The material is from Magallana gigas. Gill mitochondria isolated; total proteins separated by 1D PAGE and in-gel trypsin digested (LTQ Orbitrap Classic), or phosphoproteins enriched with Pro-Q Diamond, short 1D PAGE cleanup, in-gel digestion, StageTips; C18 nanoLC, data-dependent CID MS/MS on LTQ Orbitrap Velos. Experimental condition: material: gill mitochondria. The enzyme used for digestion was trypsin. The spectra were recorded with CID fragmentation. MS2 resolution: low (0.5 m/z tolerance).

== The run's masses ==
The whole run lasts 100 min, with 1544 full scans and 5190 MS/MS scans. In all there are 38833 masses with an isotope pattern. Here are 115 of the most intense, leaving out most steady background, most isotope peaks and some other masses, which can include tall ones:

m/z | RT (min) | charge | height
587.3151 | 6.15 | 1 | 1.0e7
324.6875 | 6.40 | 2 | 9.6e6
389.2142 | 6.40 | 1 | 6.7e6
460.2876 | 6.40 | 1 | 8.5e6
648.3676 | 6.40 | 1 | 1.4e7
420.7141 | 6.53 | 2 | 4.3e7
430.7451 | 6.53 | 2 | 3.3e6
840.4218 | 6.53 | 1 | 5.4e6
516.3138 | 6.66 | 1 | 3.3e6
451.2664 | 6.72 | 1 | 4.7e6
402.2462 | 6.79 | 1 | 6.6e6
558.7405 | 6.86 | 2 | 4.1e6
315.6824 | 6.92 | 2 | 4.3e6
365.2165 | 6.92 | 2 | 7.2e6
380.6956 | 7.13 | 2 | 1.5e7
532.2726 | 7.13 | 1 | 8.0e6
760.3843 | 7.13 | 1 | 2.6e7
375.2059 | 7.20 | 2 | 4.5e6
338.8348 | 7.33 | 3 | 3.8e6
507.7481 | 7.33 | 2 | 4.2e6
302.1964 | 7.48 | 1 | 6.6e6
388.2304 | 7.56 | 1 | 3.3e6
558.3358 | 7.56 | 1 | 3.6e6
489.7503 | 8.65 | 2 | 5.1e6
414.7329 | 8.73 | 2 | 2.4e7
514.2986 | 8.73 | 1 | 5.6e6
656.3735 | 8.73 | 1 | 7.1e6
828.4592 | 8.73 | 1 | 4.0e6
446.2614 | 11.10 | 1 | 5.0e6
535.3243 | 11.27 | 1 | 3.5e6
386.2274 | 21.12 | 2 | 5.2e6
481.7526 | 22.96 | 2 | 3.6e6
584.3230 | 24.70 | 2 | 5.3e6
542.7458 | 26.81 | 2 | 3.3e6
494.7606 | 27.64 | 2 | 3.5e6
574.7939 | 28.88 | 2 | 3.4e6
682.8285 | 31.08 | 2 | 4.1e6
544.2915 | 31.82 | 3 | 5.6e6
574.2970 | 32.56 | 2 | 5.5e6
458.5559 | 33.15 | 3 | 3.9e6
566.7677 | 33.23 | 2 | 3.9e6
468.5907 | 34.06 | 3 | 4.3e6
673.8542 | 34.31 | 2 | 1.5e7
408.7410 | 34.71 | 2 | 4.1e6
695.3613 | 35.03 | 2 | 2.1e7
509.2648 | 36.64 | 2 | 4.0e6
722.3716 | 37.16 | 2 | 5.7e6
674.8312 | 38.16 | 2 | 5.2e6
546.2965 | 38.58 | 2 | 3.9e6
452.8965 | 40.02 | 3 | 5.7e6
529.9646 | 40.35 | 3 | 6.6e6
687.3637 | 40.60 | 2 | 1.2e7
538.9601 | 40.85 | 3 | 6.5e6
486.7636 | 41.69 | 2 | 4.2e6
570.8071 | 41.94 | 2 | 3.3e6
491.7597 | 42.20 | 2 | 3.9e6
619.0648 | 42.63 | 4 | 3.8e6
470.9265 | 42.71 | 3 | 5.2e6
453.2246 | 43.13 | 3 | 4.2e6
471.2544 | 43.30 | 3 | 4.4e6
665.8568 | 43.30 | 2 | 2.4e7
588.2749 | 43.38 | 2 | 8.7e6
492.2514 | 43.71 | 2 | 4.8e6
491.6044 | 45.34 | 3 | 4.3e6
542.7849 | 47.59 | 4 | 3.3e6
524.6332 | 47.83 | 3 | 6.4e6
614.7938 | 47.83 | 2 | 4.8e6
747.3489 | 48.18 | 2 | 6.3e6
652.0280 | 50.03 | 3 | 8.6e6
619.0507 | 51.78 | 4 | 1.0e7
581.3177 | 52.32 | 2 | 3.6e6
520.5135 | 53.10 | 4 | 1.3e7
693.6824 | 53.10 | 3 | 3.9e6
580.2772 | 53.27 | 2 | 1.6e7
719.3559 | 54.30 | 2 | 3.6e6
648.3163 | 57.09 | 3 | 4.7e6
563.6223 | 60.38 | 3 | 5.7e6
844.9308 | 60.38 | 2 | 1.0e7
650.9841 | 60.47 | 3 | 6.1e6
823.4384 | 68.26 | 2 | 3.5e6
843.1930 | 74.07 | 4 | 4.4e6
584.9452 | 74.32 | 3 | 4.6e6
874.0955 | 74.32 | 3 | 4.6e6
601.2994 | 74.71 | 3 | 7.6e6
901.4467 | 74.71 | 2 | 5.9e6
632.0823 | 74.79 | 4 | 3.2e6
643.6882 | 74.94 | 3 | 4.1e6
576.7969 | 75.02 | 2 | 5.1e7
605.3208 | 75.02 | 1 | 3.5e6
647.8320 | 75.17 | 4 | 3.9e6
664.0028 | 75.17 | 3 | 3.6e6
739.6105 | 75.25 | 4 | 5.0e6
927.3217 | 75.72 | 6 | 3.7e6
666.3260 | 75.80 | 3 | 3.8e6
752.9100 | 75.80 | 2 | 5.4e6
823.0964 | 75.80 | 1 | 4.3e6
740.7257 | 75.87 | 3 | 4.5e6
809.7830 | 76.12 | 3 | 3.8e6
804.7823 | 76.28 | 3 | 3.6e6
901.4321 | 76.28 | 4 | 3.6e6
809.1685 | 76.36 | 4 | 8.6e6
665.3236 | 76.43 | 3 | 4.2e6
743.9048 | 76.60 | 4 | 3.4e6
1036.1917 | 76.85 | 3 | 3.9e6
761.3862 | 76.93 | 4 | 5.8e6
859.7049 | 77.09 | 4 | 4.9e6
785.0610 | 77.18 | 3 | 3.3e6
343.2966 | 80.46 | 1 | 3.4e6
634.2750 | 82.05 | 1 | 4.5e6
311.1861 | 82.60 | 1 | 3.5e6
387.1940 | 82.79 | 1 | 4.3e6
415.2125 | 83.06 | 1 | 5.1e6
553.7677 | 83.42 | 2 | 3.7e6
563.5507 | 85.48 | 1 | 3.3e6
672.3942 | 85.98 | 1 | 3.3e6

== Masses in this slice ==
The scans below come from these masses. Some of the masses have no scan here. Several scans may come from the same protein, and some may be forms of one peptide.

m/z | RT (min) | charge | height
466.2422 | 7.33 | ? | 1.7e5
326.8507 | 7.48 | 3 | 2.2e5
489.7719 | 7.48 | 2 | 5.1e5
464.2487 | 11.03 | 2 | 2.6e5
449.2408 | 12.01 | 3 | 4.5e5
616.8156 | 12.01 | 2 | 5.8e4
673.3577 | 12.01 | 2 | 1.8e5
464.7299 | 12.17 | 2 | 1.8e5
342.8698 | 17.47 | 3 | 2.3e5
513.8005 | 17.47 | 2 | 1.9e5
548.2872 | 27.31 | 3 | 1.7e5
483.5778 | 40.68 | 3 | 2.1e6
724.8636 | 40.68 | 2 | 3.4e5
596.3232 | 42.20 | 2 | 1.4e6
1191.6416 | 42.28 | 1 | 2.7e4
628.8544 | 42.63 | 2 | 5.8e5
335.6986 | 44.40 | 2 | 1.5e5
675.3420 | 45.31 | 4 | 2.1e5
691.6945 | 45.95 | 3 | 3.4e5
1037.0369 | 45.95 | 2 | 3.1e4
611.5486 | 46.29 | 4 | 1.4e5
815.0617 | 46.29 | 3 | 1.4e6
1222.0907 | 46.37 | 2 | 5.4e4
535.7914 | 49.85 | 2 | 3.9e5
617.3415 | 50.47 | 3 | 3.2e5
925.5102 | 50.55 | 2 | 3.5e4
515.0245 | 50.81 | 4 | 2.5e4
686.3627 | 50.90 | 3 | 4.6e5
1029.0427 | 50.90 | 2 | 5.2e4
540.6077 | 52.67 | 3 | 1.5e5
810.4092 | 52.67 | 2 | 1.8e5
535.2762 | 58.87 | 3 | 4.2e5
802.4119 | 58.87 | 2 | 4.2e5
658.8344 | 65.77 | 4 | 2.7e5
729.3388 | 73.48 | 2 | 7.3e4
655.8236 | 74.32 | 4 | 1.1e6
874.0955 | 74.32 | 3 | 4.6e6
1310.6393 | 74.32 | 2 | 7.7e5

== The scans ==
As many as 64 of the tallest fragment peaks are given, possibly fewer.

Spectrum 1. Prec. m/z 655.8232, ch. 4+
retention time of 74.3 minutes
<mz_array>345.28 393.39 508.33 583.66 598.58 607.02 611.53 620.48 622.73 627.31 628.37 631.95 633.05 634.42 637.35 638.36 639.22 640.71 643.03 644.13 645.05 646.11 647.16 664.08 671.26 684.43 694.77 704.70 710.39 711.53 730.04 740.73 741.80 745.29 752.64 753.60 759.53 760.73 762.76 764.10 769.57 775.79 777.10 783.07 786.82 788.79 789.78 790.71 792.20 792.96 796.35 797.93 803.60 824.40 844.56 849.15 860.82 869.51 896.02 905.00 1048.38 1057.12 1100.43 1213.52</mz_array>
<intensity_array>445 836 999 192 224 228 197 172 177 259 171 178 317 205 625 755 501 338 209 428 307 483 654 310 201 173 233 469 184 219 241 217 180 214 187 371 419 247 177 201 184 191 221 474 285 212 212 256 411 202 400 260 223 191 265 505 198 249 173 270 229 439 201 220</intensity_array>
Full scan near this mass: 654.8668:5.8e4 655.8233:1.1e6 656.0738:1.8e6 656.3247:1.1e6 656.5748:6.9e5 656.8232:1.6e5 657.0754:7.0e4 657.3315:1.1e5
Ion assignments: 345.28: y3, 508.33: y4, 637.35: y5, 664.08: b13^2, 704.70: y12^2, 796.35: y14^2, 849.15: b16^2, 860.82: y15^2, 1057.12: b20^2, 1100.43: b11, 1213.52: b12
Suggested sequence: VISPSGTEEEALIQEIDDGEYAVR (strong)
Protein: Filamin-C (CGI_10003521, K1PW06, Magallana gigas)

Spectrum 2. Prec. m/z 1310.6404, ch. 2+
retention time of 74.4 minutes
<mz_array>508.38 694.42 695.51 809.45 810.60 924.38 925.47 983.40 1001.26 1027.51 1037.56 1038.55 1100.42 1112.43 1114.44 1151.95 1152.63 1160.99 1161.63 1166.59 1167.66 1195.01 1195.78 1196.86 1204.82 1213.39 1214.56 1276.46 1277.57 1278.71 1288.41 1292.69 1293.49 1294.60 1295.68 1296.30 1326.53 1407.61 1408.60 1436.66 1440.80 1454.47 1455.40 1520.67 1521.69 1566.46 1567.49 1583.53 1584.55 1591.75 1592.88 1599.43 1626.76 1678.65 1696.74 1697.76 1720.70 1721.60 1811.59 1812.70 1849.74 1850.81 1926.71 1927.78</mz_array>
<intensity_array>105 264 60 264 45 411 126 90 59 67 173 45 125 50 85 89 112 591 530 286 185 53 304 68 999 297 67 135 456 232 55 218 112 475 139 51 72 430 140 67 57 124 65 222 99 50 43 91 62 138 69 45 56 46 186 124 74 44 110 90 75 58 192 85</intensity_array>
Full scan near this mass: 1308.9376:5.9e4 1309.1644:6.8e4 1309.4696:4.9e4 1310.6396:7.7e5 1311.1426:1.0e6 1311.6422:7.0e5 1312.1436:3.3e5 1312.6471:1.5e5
The same neutral mass as scan 1, at another charge and at about the same time. Shared peaks include that scan's b11, b12 and y4.
Ion assignments: 508.38: y4, 694.42: y6, 695.51: y6 13C, 809.45: y7, 810.60: y7 13C, 924.38: y8, 925.47: y8 13C, 1001.26: a10, 1037.56: y9, 1038.55: y9 13C, 1100.42: b11, 1112.43: y20^2, 1151.95: y21-H2O^2, 1160.99: y21^2, 1166.59: y10, 1167.66: y10 13C, 1195.78: y22-H2O^2 or b12-H2O, 1204.82: y22^2, 1213.39: b12, 1214.56: b12 13C, 1276.46: y11-H2O, 1277.57: y11-NH3, 1278.71: y11-NH3 13C, 1294.60: y11, 1295.68: y11 13C, 1326.53: b13, 1407.61: y12, 1408.60: y12 13C, 1436.66: b14-H2O, 1454.47: b14, 1455.40: b14 13C, 1520.67: y13, 1521.69: y13 13C, 1583.53: b15, 1584.55: b15 13C, 1591.75: y14, 1592.88: y14 13C, 1678.65: b16-H2O, 1696.74: b16, 1697.76: b16 13C, 1720.70: y15, 1721.60: y15 13C, 1849.74: y16, 1850.81: y16 13C, 1926.71: b18, 1927.78: b18 13C
Suggested sequence: VISPSGTEEEALIQEIDDGEYAVR (very strong)
Protein: Filamin-C (CGI_10003521, K1PW06, Magallana gigas)

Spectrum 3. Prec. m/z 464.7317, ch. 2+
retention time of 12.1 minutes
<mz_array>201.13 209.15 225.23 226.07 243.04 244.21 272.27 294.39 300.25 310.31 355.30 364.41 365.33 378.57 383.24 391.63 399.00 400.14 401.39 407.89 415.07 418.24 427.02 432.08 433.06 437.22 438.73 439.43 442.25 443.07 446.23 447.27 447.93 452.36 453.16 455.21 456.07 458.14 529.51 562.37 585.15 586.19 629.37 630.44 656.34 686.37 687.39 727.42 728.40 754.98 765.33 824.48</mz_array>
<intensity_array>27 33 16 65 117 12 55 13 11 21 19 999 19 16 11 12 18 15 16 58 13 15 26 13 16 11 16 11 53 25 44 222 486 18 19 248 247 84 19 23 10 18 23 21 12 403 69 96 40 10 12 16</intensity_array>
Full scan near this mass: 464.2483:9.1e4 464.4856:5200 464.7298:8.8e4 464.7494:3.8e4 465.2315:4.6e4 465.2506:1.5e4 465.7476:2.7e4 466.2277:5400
Ion assignments: 226.07: b2-NH3, 243.04: b2, 272.27: a3, 310.31: y2, 407.89: y7^2, 629.37: y5, 686.37: y6, 687.39: y6 13C
Suggested sequence: NQGGYVYK (strong)
Protein: Filamin-C (CGI_10003521, K1PW06, Magallana gigas)

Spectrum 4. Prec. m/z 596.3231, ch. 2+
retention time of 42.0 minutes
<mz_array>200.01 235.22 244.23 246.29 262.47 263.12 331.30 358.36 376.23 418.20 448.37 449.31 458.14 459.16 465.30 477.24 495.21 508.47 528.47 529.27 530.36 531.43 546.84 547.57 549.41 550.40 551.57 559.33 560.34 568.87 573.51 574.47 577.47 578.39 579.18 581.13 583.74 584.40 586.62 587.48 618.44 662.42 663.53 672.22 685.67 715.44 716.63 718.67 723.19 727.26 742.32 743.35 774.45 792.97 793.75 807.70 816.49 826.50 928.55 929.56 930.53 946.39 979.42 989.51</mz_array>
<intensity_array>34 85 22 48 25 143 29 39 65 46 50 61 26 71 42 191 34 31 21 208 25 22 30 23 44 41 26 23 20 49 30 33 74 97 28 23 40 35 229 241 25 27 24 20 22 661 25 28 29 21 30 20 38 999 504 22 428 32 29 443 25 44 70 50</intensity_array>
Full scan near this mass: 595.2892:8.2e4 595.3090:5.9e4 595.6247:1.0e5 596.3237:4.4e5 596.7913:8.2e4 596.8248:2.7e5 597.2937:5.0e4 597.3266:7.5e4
Ion assignments: 235.22: a2, 246.29: y2, 263.12: b2, 376.23: b3, 418.20: y4, 449.31: a4, 477.24: b4, 546.84: y10^2, 574.47: b5, 587.48: p-H2O^2, 715.44: y7, 716.63: y7 13C, 774.45: b7, 816.49: y8, 928.55: b9-H2O, 929.56: y9, 930.53: y9 13C, 989.51: a10
Suggested sequence: VYITPSIGDAR (very strong)
Protein: Filamin-C (CGI_10003521, K1PW06, Magallana gigas)

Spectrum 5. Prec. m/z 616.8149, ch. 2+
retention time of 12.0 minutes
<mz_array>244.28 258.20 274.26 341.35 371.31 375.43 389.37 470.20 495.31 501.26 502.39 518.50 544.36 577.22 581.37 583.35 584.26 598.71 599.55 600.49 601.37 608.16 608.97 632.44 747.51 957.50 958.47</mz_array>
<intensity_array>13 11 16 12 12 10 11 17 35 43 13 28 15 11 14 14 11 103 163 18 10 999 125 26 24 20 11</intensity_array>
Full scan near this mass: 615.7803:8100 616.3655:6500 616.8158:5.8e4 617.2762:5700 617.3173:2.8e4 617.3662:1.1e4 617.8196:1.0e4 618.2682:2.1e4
Ion assignments: 495.31: y9^2, 608.16: p-H2O^2, 632.44: y6, 747.51: y7
Suggested sequence: QDNKDGTVTVR (moderate)
Protein: Filamin-C (CGI_10003521, K1PW06, Magallana gigas), if the peptide is right

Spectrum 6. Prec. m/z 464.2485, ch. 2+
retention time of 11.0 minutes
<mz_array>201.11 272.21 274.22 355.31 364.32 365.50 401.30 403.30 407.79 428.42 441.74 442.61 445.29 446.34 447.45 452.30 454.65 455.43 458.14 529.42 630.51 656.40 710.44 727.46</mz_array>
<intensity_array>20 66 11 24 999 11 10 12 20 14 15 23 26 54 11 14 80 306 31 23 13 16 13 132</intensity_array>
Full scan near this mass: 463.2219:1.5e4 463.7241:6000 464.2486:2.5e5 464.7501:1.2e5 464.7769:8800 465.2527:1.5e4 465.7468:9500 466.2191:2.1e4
Ion assignments: 201.11: b2, 272.21: y2, 355.31: y7-H2O^2, 364.32: y7^2, 455.43: p-H2O^2, 458.14: y4, 529.42: y5, 727.46: y7
Suggested sequence: ISPTAGEPR (very strong)
Protein: Filamin-C (CGI_10003521, K1PW06, Magallana gigas)

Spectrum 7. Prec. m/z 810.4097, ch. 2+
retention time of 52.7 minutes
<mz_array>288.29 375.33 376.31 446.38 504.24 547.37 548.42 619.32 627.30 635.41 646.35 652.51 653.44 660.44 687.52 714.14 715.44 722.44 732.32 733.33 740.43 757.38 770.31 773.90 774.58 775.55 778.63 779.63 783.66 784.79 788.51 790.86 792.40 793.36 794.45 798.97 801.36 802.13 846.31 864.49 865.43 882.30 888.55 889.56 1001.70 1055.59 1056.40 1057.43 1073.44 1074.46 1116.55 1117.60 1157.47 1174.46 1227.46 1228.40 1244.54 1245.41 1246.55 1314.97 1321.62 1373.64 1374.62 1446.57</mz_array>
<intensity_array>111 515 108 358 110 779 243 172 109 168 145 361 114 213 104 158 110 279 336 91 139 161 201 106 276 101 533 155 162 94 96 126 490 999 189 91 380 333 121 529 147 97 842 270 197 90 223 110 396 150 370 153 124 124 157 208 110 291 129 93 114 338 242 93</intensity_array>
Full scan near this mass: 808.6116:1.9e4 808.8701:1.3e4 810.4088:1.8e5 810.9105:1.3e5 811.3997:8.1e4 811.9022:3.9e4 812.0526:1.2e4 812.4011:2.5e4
Ion assignments: 288.29: y2, 375.33: y3, 446.38: y4, 504.24: b4, 547.37: y5, 548.42: y5 13C, 619.32: b5, 660.44: y6, 687.52: y12^2, 715.44: b6-NH3, 732.32: b6, 733.33: b6 13C, 757.38: y7-NH3, 774.58: y7, 775.55: y7 13C, 801.36: p-H2O^2, 846.31: b7, 888.55: y8, 889.56: y8 13C, 1001.70: y9, 1055.59: b9-H2O, 1073.44: b9, 1074.46: b9 13C, 1116.55: y10, 1117.60: y10 13C, 1157.47: b10-NH3, 1174.46: b10, 1244.54: y11, 1373.64: y12, 1374.62: y12 13C
Suggested sequence: VM[Oxidation]EQDINNLTASIR (very strong)
Protein: Filamin-C (CGI_10003521, K1PW06, Magallana gigas)

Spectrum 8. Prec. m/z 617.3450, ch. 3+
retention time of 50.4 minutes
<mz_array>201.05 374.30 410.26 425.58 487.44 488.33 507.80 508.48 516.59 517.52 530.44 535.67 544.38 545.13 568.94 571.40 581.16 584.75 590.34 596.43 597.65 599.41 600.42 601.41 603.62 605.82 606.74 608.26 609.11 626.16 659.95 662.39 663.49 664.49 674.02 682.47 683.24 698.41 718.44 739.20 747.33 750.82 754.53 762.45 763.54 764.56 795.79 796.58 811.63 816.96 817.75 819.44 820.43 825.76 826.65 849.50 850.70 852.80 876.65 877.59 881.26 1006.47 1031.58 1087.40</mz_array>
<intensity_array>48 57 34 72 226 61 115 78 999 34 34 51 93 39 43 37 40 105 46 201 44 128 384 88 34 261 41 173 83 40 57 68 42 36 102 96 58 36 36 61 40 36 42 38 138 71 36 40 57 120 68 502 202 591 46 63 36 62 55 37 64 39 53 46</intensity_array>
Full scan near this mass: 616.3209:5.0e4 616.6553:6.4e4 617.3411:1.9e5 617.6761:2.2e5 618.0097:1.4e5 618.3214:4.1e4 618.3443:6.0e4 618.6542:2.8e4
Ion assignments: 201.05: b2, 374.30: y3, 487.44: y4 or b9^2, 516.59: y9^2, 544.38: b10^2, 571.40: b5-H2O, 584.75: y15^3, 600.42: y5, 601.41: y5 13C, 682.47: b12^2, 763.54: y6, 764.56: y6 13C, 819.44: b7, 820.43: b7 13C, 825.76: y14^2, 1031.58: y9
Suggested sequence: VTYKPTEPGNYIINIK (strong)
Protein: Filamin-C (CGI_10003521, K1PW06, Magallana gigas)

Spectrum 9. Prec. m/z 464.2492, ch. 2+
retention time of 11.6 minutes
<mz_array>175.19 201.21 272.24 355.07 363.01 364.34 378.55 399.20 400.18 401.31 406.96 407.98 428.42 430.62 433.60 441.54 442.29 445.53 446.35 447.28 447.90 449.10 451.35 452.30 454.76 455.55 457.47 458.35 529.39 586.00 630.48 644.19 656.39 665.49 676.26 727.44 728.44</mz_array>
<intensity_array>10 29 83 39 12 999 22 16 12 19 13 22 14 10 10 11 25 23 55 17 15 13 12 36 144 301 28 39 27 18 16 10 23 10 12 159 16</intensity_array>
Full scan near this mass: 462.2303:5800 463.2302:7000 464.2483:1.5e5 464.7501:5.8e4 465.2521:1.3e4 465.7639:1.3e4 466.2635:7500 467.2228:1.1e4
The same precursor as scan 6. Shared peaks include that scan's b2, y2, y4, y5, y7 and y7^2.
Ion assignments: 201.21: b2, 272.24: y2, 364.34: y7^2, 407.98: y8^2, 442.29: a5, 452.30: b5-H2O, 455.55: p-H2O^2, 458.35: y4, 529.39: y5, 656.39: b7, 727.44: y7, 728.44: y7 13C
Suggested sequence: ISPTAGEPR (very strong)
Protein: Filamin-C (CGI_10003521, K1PW06, Magallana gigas)

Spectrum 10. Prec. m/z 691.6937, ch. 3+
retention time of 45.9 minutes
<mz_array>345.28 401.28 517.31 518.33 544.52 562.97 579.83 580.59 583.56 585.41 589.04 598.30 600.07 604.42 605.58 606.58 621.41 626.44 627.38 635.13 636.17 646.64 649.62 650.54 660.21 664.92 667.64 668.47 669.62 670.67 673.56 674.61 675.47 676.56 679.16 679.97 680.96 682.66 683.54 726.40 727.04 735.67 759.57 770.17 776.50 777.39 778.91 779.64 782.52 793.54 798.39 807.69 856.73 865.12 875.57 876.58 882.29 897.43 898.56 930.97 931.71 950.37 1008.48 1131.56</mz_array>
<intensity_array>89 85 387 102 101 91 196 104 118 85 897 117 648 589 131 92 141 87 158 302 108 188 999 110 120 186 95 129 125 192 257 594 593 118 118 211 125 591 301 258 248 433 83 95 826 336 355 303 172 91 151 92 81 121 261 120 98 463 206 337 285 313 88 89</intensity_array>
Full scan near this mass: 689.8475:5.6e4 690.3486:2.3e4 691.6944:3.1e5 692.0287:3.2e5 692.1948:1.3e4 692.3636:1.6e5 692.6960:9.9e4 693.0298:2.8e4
Ion assignments: 345.28: y3, 517.31: y5, 518.33: y5 13C, 589.04: y12^2, 600.07: b12^2, 604.42: y6, 605.58: y6 13C, 621.41: y19^3, 646.64: y13^2, 649.62: b13^2, 675.47: y7, 676.56: y7 13C, 735.67: b15^2, 770.17: b16-H2O^2, 776.50: y8, 777.39: y8 13C, 778.91: b16^2, 782.52: b8, 807.69: b17^2, 865.12: b18^2, 875.57: y9, 876.58: y9 13C, 930.97: y19^2, 950.37: b20^2
Suggested sequence: VLVGKVDADPGM[Oxidation]VTASGDGLR (very strong)
Protein: Filamin-C (CGI_10003521, K1PW06, Magallana gigas)

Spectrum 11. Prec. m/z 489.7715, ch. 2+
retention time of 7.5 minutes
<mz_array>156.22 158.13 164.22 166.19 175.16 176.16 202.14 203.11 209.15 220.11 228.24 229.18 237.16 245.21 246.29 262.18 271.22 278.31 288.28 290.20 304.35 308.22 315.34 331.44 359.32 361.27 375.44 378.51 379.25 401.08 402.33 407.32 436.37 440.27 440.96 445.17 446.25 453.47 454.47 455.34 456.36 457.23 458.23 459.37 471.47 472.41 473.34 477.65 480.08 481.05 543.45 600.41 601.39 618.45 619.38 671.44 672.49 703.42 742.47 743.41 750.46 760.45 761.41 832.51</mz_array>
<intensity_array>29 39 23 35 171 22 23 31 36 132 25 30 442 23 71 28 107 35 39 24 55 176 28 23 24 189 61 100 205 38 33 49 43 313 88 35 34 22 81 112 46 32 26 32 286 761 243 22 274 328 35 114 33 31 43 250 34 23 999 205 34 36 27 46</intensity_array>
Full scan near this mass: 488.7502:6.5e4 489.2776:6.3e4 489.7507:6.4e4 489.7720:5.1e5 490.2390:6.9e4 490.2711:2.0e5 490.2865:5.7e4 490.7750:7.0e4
Ion assignments: 209.15: a2, 220.11: b2-NH3, 237.16: b2, 290.20: b3-H2O, 308.22: b3, 361.27: b4-H2O, 379.25: b4, 436.37: b5, 440.27: y9^2, 481.05: p-H2O^2, 543.45: y5, 600.41: y6, 601.39: y6 13C, 671.44: y7, 672.49: y7 13C, 703.42: b8, 742.47: y8, 743.41: y8 13C, 832.51: b9
Suggested sequence: VHAAGPGLEK (very strong)
Protein: Filamin-C (CGI_10003521, K1PW06, Magallana gigas)

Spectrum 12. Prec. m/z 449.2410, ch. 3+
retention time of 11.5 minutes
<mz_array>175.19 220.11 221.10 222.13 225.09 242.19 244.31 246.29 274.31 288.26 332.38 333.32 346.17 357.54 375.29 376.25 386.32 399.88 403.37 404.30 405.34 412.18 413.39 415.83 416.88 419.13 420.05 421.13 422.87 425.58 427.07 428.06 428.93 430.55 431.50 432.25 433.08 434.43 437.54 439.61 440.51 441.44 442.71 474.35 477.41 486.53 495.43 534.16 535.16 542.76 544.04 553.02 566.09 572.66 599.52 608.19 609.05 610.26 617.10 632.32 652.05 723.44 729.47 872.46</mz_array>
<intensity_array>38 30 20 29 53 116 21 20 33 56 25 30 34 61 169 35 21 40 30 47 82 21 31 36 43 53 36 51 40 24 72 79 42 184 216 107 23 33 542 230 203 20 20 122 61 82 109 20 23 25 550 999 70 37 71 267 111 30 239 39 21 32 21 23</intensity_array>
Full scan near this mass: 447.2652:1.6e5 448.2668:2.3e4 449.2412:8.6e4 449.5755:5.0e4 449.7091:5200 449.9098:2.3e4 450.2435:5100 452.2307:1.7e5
Ion assignments: 175.19: y1, 242.19: b2, 274.31: y2, 375.29: y3, 376.25: y3 13C, 386.32: b7^2, 474.35: y4, 486.53: b9^2 or y9-H2O^2, 495.43: y9^2, 544.04: y10-H2O^2, 553.02: y10^2, 617.10: y11^2, 729.47: y7-H2O, 872.46: b8
Suggested sequence: IQDNKDGTVTVR (very strong)
Protein: Filamin-C (CGI_10003521, K1PW06, Magallana gigas)

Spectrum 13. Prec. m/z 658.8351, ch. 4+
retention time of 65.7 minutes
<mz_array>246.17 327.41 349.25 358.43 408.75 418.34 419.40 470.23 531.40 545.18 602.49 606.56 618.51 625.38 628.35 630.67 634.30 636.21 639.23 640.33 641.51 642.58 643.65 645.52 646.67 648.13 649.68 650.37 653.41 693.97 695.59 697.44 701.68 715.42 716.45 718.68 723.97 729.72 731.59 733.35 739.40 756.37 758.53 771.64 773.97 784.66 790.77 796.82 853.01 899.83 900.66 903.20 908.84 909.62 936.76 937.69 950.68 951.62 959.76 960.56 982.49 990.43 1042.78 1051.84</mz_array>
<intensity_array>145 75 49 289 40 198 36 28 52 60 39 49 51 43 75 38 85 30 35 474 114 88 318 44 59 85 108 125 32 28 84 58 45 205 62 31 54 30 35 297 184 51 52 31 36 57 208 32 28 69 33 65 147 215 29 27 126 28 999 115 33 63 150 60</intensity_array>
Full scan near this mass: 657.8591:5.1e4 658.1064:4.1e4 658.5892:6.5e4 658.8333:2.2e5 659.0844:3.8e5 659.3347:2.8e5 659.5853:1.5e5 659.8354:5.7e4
Against scan 4, this peptide measures about 1440.68 Da heavier. The peaks in common include that scan's y2, y4 and y7.
Ion assignments: 246.17: y2, 349.25: a3, 358.43: y7^2, 418.34: y4, 419.40: y4 13C, 531.40: y5, 618.51: y6, 625.38: b5-H2O, 640.33: b16^3, 643.65: b5, 697.44: y7-H2O, 715.42: y7, 716.45: y7 13C, 739.40: b6-NH3 or b19^3, 756.37: b6, 908.84: b15^2, 950.68: b16-H2O^2, 959.76: b16^2, 982.49: b8, 1042.78: b18-H2O^2
Suggested sequence: FNDEHIPESPFKVYITPSIGDAR (very strong)
Protein: Filamin-C (CGI_10003521, K1PW06, Magallana gigas)

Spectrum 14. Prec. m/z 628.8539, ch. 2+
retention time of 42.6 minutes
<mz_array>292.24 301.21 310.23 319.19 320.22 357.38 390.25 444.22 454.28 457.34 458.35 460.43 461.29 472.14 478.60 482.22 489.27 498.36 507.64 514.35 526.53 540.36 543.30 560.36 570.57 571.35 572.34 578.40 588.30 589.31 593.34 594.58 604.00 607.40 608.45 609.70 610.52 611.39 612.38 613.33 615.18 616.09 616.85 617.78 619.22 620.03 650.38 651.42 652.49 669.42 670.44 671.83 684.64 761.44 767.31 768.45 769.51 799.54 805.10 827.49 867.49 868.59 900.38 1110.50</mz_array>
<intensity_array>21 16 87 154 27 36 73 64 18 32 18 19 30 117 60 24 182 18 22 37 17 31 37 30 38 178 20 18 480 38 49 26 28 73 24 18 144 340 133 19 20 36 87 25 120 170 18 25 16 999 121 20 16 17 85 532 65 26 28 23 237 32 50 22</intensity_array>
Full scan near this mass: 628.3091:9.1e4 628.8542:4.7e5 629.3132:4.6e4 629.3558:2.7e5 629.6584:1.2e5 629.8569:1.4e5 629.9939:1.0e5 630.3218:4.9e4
Ion assignments: 357.38: y3, 390.25: b4, 461.29: a5, 472.14: b5-NH3, 489.27: b5, 560.36: a6, 571.35: b6-NH3, 572.34: y5, 588.30: b6, 589.31: b6 13C, 620.03: p-H2O^2, 651.42: y6-H2O, 669.42: y6, 670.44: y6 13C, 768.45: y7, 769.51: y7 13C, 799.54: b8, 867.49: y8, 868.59: y8 13C, 900.38: b9, 1110.50: b11
Suggested sequence: FGGQVVPNTPLK (very strong)
Protein: Filamin-C (CGI_10003521, K1PW06, Magallana gigas)

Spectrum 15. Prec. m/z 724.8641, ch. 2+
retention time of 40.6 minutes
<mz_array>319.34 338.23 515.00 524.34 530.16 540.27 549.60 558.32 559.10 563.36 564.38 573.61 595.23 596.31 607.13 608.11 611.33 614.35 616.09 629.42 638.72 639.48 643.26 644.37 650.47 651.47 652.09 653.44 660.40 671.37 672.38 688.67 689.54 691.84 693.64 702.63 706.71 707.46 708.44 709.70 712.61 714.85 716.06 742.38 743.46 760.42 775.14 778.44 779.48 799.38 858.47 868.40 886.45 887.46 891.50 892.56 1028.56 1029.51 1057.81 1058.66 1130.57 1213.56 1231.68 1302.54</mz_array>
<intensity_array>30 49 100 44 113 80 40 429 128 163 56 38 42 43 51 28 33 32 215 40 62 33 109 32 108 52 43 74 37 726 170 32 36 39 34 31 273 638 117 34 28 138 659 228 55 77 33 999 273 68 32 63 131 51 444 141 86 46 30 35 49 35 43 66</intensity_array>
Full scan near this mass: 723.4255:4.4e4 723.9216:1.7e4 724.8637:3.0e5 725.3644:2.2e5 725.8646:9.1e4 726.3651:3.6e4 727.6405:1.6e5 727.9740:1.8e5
Ion assignments: 319.34: y3, 515.00: y10^2, 530.16: a5, 540.27: b5-H2O, 558.32: b5 or y11^2, 563.36: y5, 564.38: y5 13C, 616.09: y12^2, 643.26: a6, 650.47: y6, 653.44: b6-H2O, 671.37: b6, 672.38: b6 13C, 707.46: y7, 708.44: y7 13C, 716.06: p-H2O^2, 742.38: b7, 743.46: b7 13C, 760.42: y8-H2O, 778.44: y8, 779.48: y8 13C, 799.38: b8, 858.47: a9, 868.40: b9-H2O, 886.45: b9, 887.46: b9 13C, 891.50: y9, 892.56: y9 13C, 1028.56: y10, 1029.51: y10 13C, 1130.57: b11, 1231.68: b12, 1302.54: b13
Suggested sequence: FADSHIAGSPFTAK (very strong)
Protein: Filamin-C (CGI_10003521, K1PW06, Magallana gigas)

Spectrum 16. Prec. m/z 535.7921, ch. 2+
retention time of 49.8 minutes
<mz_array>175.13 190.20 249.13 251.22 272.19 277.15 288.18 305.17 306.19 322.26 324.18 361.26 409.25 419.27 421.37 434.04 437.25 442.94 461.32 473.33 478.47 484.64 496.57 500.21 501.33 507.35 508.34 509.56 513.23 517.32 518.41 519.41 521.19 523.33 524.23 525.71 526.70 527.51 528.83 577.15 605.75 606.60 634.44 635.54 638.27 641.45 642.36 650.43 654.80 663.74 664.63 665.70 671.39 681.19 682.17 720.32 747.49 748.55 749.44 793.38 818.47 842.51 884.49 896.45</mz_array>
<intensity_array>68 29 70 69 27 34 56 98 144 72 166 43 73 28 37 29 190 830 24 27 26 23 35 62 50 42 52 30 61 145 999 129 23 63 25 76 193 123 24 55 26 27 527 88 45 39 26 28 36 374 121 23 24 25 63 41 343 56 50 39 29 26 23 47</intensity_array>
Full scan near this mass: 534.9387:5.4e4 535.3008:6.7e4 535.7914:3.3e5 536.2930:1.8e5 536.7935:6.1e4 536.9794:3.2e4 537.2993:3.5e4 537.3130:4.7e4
Ion assignments: 175.13: y1, 305.17: y2-NH3, 306.19: b3-H2O, 322.26: y2, 324.18: b3, 409.25: a4, 419.27: b4-H2O, 421.37: y3, 437.25: b4, 442.94: y7^2, 508.34: a5, 517.32: y4-H2O, 526.70: p-H2O^2, 634.44: y5, 635.54: y5 13C, 650.43: b6, 747.49: y6, 748.55: y6 13C, 749.44: b7, 884.49: y7, 896.45: b8
Suggested sequence: GEHLVNVFR (very strong)
Protein: Filamin-C (CGI_10003521, K1PW06, Magallana gigas)

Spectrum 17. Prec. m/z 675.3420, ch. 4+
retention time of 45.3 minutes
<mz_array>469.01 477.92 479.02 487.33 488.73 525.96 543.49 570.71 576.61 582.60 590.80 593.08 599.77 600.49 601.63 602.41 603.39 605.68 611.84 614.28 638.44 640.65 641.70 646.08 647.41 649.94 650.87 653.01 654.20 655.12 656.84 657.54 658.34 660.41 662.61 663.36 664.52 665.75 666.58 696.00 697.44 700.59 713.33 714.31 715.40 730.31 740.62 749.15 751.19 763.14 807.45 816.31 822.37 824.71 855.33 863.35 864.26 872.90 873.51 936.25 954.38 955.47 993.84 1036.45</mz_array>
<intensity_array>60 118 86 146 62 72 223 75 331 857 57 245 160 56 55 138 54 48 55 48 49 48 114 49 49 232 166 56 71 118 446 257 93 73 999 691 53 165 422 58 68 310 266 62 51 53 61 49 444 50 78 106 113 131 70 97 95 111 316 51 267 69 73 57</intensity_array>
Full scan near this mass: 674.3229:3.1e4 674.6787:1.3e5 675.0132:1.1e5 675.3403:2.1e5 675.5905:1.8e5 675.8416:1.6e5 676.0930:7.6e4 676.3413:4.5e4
Ion assignments: 477.92: b9^2, 543.49: y10^2, 582.60: y16^3, 593.08: y11^2, 599.77: b11^2, 614.28: b5, 649.94: y12^2, 700.59: y13^2, 713.33: b6, 714.31: b6 13C, 751.19: y14^2, 807.45: b15^2, 822.37: y23^3, 824.71: y15^2, 872.90: y16^2, 954.38: b9, 955.47: b9 13C
Suggested sequence: YANQHVPGSPFTTNVEPGVDASRVR (strong)
Protein: Filamin-C (CGI_10003521, K1PW06, Magallana gigas)

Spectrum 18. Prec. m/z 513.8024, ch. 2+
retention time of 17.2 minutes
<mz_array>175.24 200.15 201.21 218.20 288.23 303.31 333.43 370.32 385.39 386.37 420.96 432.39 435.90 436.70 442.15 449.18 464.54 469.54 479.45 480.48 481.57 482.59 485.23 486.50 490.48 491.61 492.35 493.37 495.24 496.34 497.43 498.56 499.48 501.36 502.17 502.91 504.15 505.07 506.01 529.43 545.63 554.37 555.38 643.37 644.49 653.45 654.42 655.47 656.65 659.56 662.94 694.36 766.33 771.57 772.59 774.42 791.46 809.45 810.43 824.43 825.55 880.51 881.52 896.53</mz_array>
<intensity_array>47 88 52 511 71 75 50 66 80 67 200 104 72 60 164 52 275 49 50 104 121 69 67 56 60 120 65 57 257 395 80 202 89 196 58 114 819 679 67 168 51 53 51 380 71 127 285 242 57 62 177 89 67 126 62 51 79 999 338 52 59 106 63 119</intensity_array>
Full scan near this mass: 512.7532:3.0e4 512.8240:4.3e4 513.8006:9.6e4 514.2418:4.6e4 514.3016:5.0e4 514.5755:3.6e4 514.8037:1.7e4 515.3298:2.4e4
Ion assignments: 200.15: y2-H2O, 218.20: y2, 333.43: y3, 432.39: y4, 435.90: y8^2, 464.54: y9^2, 480.48: b5-H2O, 498.56: b5, 499.48: b5 13C, 529.43: y5, 643.37: y6, 644.49: y6 13C, 694.36: b7, 771.57: y7, 772.59: y7 13C, 791.46: b8-H2O, 809.45: b8, 810.43: b8 13C, 880.51: b9, 881.52: b9 13C
Suggested sequence: VGVKNPVDAK (very strong)
Protein: Filamin-C (CGI_10003521, K1PW06, Magallana gigas)

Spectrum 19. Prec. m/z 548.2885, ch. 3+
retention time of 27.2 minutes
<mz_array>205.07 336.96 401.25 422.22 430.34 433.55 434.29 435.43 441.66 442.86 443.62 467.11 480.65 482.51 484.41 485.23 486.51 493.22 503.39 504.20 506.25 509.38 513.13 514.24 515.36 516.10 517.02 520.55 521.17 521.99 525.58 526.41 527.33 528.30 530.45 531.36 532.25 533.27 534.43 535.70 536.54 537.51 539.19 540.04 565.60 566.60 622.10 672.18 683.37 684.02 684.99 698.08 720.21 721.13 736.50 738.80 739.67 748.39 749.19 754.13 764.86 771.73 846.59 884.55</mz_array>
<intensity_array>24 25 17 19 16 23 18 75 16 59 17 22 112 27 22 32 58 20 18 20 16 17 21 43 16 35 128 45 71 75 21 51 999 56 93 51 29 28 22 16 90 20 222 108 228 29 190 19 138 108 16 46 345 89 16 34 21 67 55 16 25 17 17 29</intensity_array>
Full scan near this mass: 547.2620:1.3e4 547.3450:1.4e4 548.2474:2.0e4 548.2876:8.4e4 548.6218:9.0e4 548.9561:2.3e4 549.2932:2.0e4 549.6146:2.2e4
Ion assignments: 205.07: b2, 442.86: y8^2, 480.65: y14^3, 514.24: b5, 515.36: b5 13C, 521.99: y10^2, 565.60: y11^2, 622.10: y12^2, 720.21: y14^2, 748.39: y15^2, 884.55: y8
Suggested sequence: M[Oxidation]GPVISASPDNKPSVK (very strong)
Protein: Ras-related protein Rab-1A (CGI_10027566, K1R150, Magallana gigas)

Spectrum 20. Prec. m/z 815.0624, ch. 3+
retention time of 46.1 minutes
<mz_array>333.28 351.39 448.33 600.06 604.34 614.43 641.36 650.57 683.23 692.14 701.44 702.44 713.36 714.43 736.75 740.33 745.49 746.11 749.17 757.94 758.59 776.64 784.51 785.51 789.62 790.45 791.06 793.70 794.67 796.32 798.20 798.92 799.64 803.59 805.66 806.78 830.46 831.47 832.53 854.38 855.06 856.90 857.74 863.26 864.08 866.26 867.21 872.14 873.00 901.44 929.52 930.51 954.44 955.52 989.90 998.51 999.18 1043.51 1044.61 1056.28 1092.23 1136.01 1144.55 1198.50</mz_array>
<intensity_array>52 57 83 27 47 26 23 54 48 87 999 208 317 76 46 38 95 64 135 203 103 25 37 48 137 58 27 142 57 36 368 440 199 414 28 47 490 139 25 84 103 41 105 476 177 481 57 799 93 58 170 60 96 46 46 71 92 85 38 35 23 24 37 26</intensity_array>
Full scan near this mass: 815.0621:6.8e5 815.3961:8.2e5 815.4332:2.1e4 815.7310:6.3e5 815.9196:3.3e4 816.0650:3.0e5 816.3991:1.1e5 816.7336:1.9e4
Compared with scan 17, this peptide measures about 255.17 Da lighter. Recurring here: that scan's b6, b9 and b11^2. Moved by the same mass, divided by the ion's charge: that scan's y16^2 to 745.49 (y14^2 here).
Ion assignments: 333.28: y3, 351.39: y7^2, 448.33: y4, 600.06: b11^2, 604.34: y6, 641.36: b12-H2O^2, 692.14: b13-H2O^2, 701.44: y7, 702.44: y7 13C, 713.36: b6, 714.43: b6 13C, 745.49: y14^2, 749.17: b14-H2O^2, 757.94: b14^2, 830.46: y8, 831.47: y8 13C, 866.26: y17^2, 872.14: b16^2, 929.52: y9, 930.51: y9 13C, 954.44: b9, 955.52: b9 13C, 998.51: b19^2, 1043.51: y10, 1044.61: y10 13C, 1056.28: b20^2, 1144.55: y11, 1198.50: b11
Suggested sequence: YANQHVPGSPFTTNVEPGVDASR (very strong)
Protein: Filamin-C (CGI_10003521, K1PW06, Magallana gigas)

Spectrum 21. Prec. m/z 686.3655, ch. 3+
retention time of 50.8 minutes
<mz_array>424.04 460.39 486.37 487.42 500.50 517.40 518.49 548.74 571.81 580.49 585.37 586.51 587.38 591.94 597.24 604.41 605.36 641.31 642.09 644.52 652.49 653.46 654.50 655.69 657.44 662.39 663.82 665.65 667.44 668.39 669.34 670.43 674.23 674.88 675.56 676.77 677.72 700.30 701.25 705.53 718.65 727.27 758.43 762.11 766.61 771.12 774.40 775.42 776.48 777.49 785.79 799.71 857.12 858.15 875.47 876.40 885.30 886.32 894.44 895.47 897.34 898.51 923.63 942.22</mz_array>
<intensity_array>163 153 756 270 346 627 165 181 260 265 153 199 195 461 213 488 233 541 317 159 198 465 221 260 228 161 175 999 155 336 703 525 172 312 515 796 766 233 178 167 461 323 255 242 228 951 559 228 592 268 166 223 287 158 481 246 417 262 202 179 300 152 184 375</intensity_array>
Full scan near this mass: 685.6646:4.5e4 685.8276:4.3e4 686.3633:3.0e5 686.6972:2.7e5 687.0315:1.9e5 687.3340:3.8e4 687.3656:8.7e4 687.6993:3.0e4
Relative to scan 10, the neutral mass is about 15.98 Da lighter. Recurring here: scan 10's y5, y6, y7, y8 and y9. Moved by the same mass, divided by the ion's charge: scan 10's b12^2 to 591.94, b13^2 to 641.31, b16^2 to 771.12, b17^2 to 799.71, b18^2 to 857.12.
Ion assignments: 460.39: y4, 517.40: y5, 518.49: y5 13C, 591.94: b12^2, 604.41: y6, 605.36: y6 13C, 641.31: b13^2, 657.44: y7-H2O, 674.23: y14^2, 675.56: y7, 758.43: y8-H2O, 771.12: b16^2, 776.48: y8, 777.49: y8 13C, 799.71: b17^2, 857.12: b18^2, 875.47: y9, 876.40: y9 13C, 942.22: b20^2
Suggested sequence: VLVGKVDADPGMVTASGDGLR (very strong)
Protein: Filamin-C (CGI_10003521, K1PW06, Magallana gigas)

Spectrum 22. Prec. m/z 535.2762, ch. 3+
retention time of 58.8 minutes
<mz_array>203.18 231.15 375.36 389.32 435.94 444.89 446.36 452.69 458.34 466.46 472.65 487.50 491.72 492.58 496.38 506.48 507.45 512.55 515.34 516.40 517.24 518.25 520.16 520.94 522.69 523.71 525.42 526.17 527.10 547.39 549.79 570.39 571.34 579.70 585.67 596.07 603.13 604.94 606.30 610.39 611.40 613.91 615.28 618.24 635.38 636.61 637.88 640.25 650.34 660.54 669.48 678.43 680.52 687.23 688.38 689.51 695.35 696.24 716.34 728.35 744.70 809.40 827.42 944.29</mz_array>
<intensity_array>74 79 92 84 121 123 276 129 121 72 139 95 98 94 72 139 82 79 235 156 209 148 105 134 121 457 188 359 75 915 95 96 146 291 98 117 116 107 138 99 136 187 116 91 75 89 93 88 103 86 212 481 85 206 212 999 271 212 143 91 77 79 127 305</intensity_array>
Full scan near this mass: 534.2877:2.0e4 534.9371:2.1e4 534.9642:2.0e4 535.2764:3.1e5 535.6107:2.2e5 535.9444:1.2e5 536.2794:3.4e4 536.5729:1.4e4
Compared with scan 7, this peptide measures about 16.00 Da lighter. Shared peaks include that scan's y3, y4, y5 and y6. Shifted by that mass: that scan's b5 to 603.13, b6 to 716.34.
Ion assignments: 203.18: a2, 231.15: b2, 375.36: y3, 444.89: y8^2, 446.36: y4, 472.65: b8^2, 547.39: y5, 603.13: b5, 615.28: b11^2, 660.54: y6, 678.43: y12-H2O^2, 716.34: b6, 944.29: b8
Suggested sequence: VMEQDINNLTASIR (very strong)
Protein: Filamin-C (CGI_10003521, K1PW06, Magallana gigas)

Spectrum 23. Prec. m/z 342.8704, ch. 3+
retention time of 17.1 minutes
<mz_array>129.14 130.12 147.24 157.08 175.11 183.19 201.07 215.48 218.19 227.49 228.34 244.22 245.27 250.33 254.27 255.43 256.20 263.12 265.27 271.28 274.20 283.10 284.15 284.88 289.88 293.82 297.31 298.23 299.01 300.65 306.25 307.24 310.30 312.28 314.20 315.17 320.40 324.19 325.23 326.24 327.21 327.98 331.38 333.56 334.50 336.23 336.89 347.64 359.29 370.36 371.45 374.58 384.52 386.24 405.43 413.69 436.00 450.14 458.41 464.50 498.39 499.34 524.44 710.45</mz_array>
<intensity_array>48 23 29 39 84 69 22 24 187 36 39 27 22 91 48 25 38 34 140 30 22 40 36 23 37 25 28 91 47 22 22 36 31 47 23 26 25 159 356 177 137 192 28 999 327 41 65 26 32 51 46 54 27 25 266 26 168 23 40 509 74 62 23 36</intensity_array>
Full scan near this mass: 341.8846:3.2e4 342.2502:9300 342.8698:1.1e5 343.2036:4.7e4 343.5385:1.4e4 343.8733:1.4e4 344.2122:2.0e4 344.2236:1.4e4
The same neutral mass as scan 18, at another charge and at about the same time. Shared peaks include that scan's b5, y2, y3, y8^2 and y9^2.
Ion assignments: 147.24: y1, 157.08: b2, 218.19: y2, 265.27: y5^2, 298.23: b6^2, 333.56: y3, 405.43: b8^2, 436.00: y8^2, 464.50: y9^2, 498.39: b5
Suggested sequence: VGVKNPVDAK (very strong)
Protein: Filamin-C (CGI_10003521, K1PW06, Magallana gigas)

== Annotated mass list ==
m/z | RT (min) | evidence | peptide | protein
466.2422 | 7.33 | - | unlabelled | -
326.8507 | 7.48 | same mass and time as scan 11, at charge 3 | VHAAGPGLEK | Filamin-C (K1PW06)
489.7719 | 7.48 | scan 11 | VHAAGPGLEK | Filamin-C (K1PW06)
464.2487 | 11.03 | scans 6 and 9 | ISPTAGEPR | Filamin-C (K1PW06)
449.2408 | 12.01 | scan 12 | IQDNKDGTVTVR | Filamin-C (K1PW06)
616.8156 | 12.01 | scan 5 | QDNKDGTVTVR (uncertain) | Filamin-C (K1PW06), if the peptide is right
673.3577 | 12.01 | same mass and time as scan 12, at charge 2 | IQDNKDGTVTVR | Filamin-C (K1PW06)
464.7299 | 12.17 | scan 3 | NQGGYVYK | Filamin-C (K1PW06)
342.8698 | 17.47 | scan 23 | VGVKNPVDAK | Filamin-C (K1PW06)
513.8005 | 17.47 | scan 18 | VGVKNPVDAK | Filamin-C (K1PW06)
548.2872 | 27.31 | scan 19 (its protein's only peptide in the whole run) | M[Oxidation]GPVISASPDNKPSVK | Ras-related protein Rab-1A (K1R150) (rests on one peptide)
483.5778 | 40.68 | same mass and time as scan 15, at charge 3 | FADSHIAGSPFTAK | Filamin-C (K1PW06)
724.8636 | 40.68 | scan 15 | FADSHIAGSPFTAK | Filamin-C (K1PW06)
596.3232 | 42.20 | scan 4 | VYITPSIGDAR | Filamin-C (K1PW06)
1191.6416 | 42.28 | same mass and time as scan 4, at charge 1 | VYITPSIGDAR | Filamin-C (K1PW06)
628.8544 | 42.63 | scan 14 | FGGQVVPNTPLK | Filamin-C (K1PW06)
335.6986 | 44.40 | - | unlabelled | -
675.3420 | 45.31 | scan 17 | YANQHVPGSPFTTNVEPGVDASRVR | Filamin-C (K1PW06)
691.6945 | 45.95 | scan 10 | VLVGKVDADPGM[Oxidation]VTASGDGLR | Filamin-C (K1PW06)
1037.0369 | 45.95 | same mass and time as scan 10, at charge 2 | VLVGKVDADPGM[Oxidation]VTASGDGLR | Filamin-C (K1PW06)
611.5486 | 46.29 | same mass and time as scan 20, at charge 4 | YANQHVPGSPFTTNVEPGVDASR | Filamin-C (K1PW06)
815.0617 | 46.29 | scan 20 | YANQHVPGSPFTTNVEPGVDASR | Filamin-C (K1PW06)
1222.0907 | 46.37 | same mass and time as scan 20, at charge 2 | YANQHVPGSPFTTNVEPGVDASR | Filamin-C (K1PW06)
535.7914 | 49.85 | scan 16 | GEHLVNVFR | Filamin-C (K1PW06)
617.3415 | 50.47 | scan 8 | VTYKPTEPGNYIINIK | Filamin-C (K1PW06)
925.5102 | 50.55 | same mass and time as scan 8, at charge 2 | VTYKPTEPGNYIINIK | Filamin-C (K1PW06)
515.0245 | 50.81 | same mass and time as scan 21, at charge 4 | VLVGKVDADPGMVTASGDGLR | Filamin-C (K1PW06)
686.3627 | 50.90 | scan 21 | VLVGKVDADPGMVTASGDGLR | Filamin-C (K1PW06)
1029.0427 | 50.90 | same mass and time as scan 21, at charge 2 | VLVGKVDADPGMVTASGDGLR | Filamin-C (K1PW06)
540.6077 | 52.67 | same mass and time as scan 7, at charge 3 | VM[Oxidation]EQDINNLTASIR | Filamin-C (K1PW06)
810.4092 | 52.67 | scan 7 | VM[Oxidation]EQDINNLTASIR | Filamin-C (K1PW06)
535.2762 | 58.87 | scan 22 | VMEQDINNLTASIR | Filamin-C (K1PW06)
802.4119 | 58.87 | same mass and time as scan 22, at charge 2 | VMEQDINNLTASIR | Filamin-C (K1PW06)
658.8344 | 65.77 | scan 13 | FNDEHIPESPFKVYITPSIGDAR | Filamin-C (K1PW06)
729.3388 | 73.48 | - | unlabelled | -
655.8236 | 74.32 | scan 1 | VISPSGTEEEALIQEIDDGEYAVR | Filamin-C (K1PW06)
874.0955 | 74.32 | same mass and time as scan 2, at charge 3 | VISPSGTEEEALIQEIDDGEYAVR | Filamin-C (K1PW06)
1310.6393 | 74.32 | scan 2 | VISPSGTEEEALIQEIDDGEYAVR | Filamin-C (K1PW06)

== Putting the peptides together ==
- Scans 1, 2, 3, 4, 6, 7, 8, 9, 10, 11, 12, 13, 14, 15, 16, 17, 18, 20, 21, 22 and 23: 16 peptides of Filamin-C (CGI_10003521, K1PW06, Magallana gigas). These scans cover residues 1801-1810, 1886-1910, 1982-1993, 2173-2184, 2291-2313, 2328-2341, 2370-2378, 2457-2472, 2614-2623, 2684-2706, 2742-2765, 2792-2812 and 2977-2984 of its 3016 residues. Scan 5 may belong here too.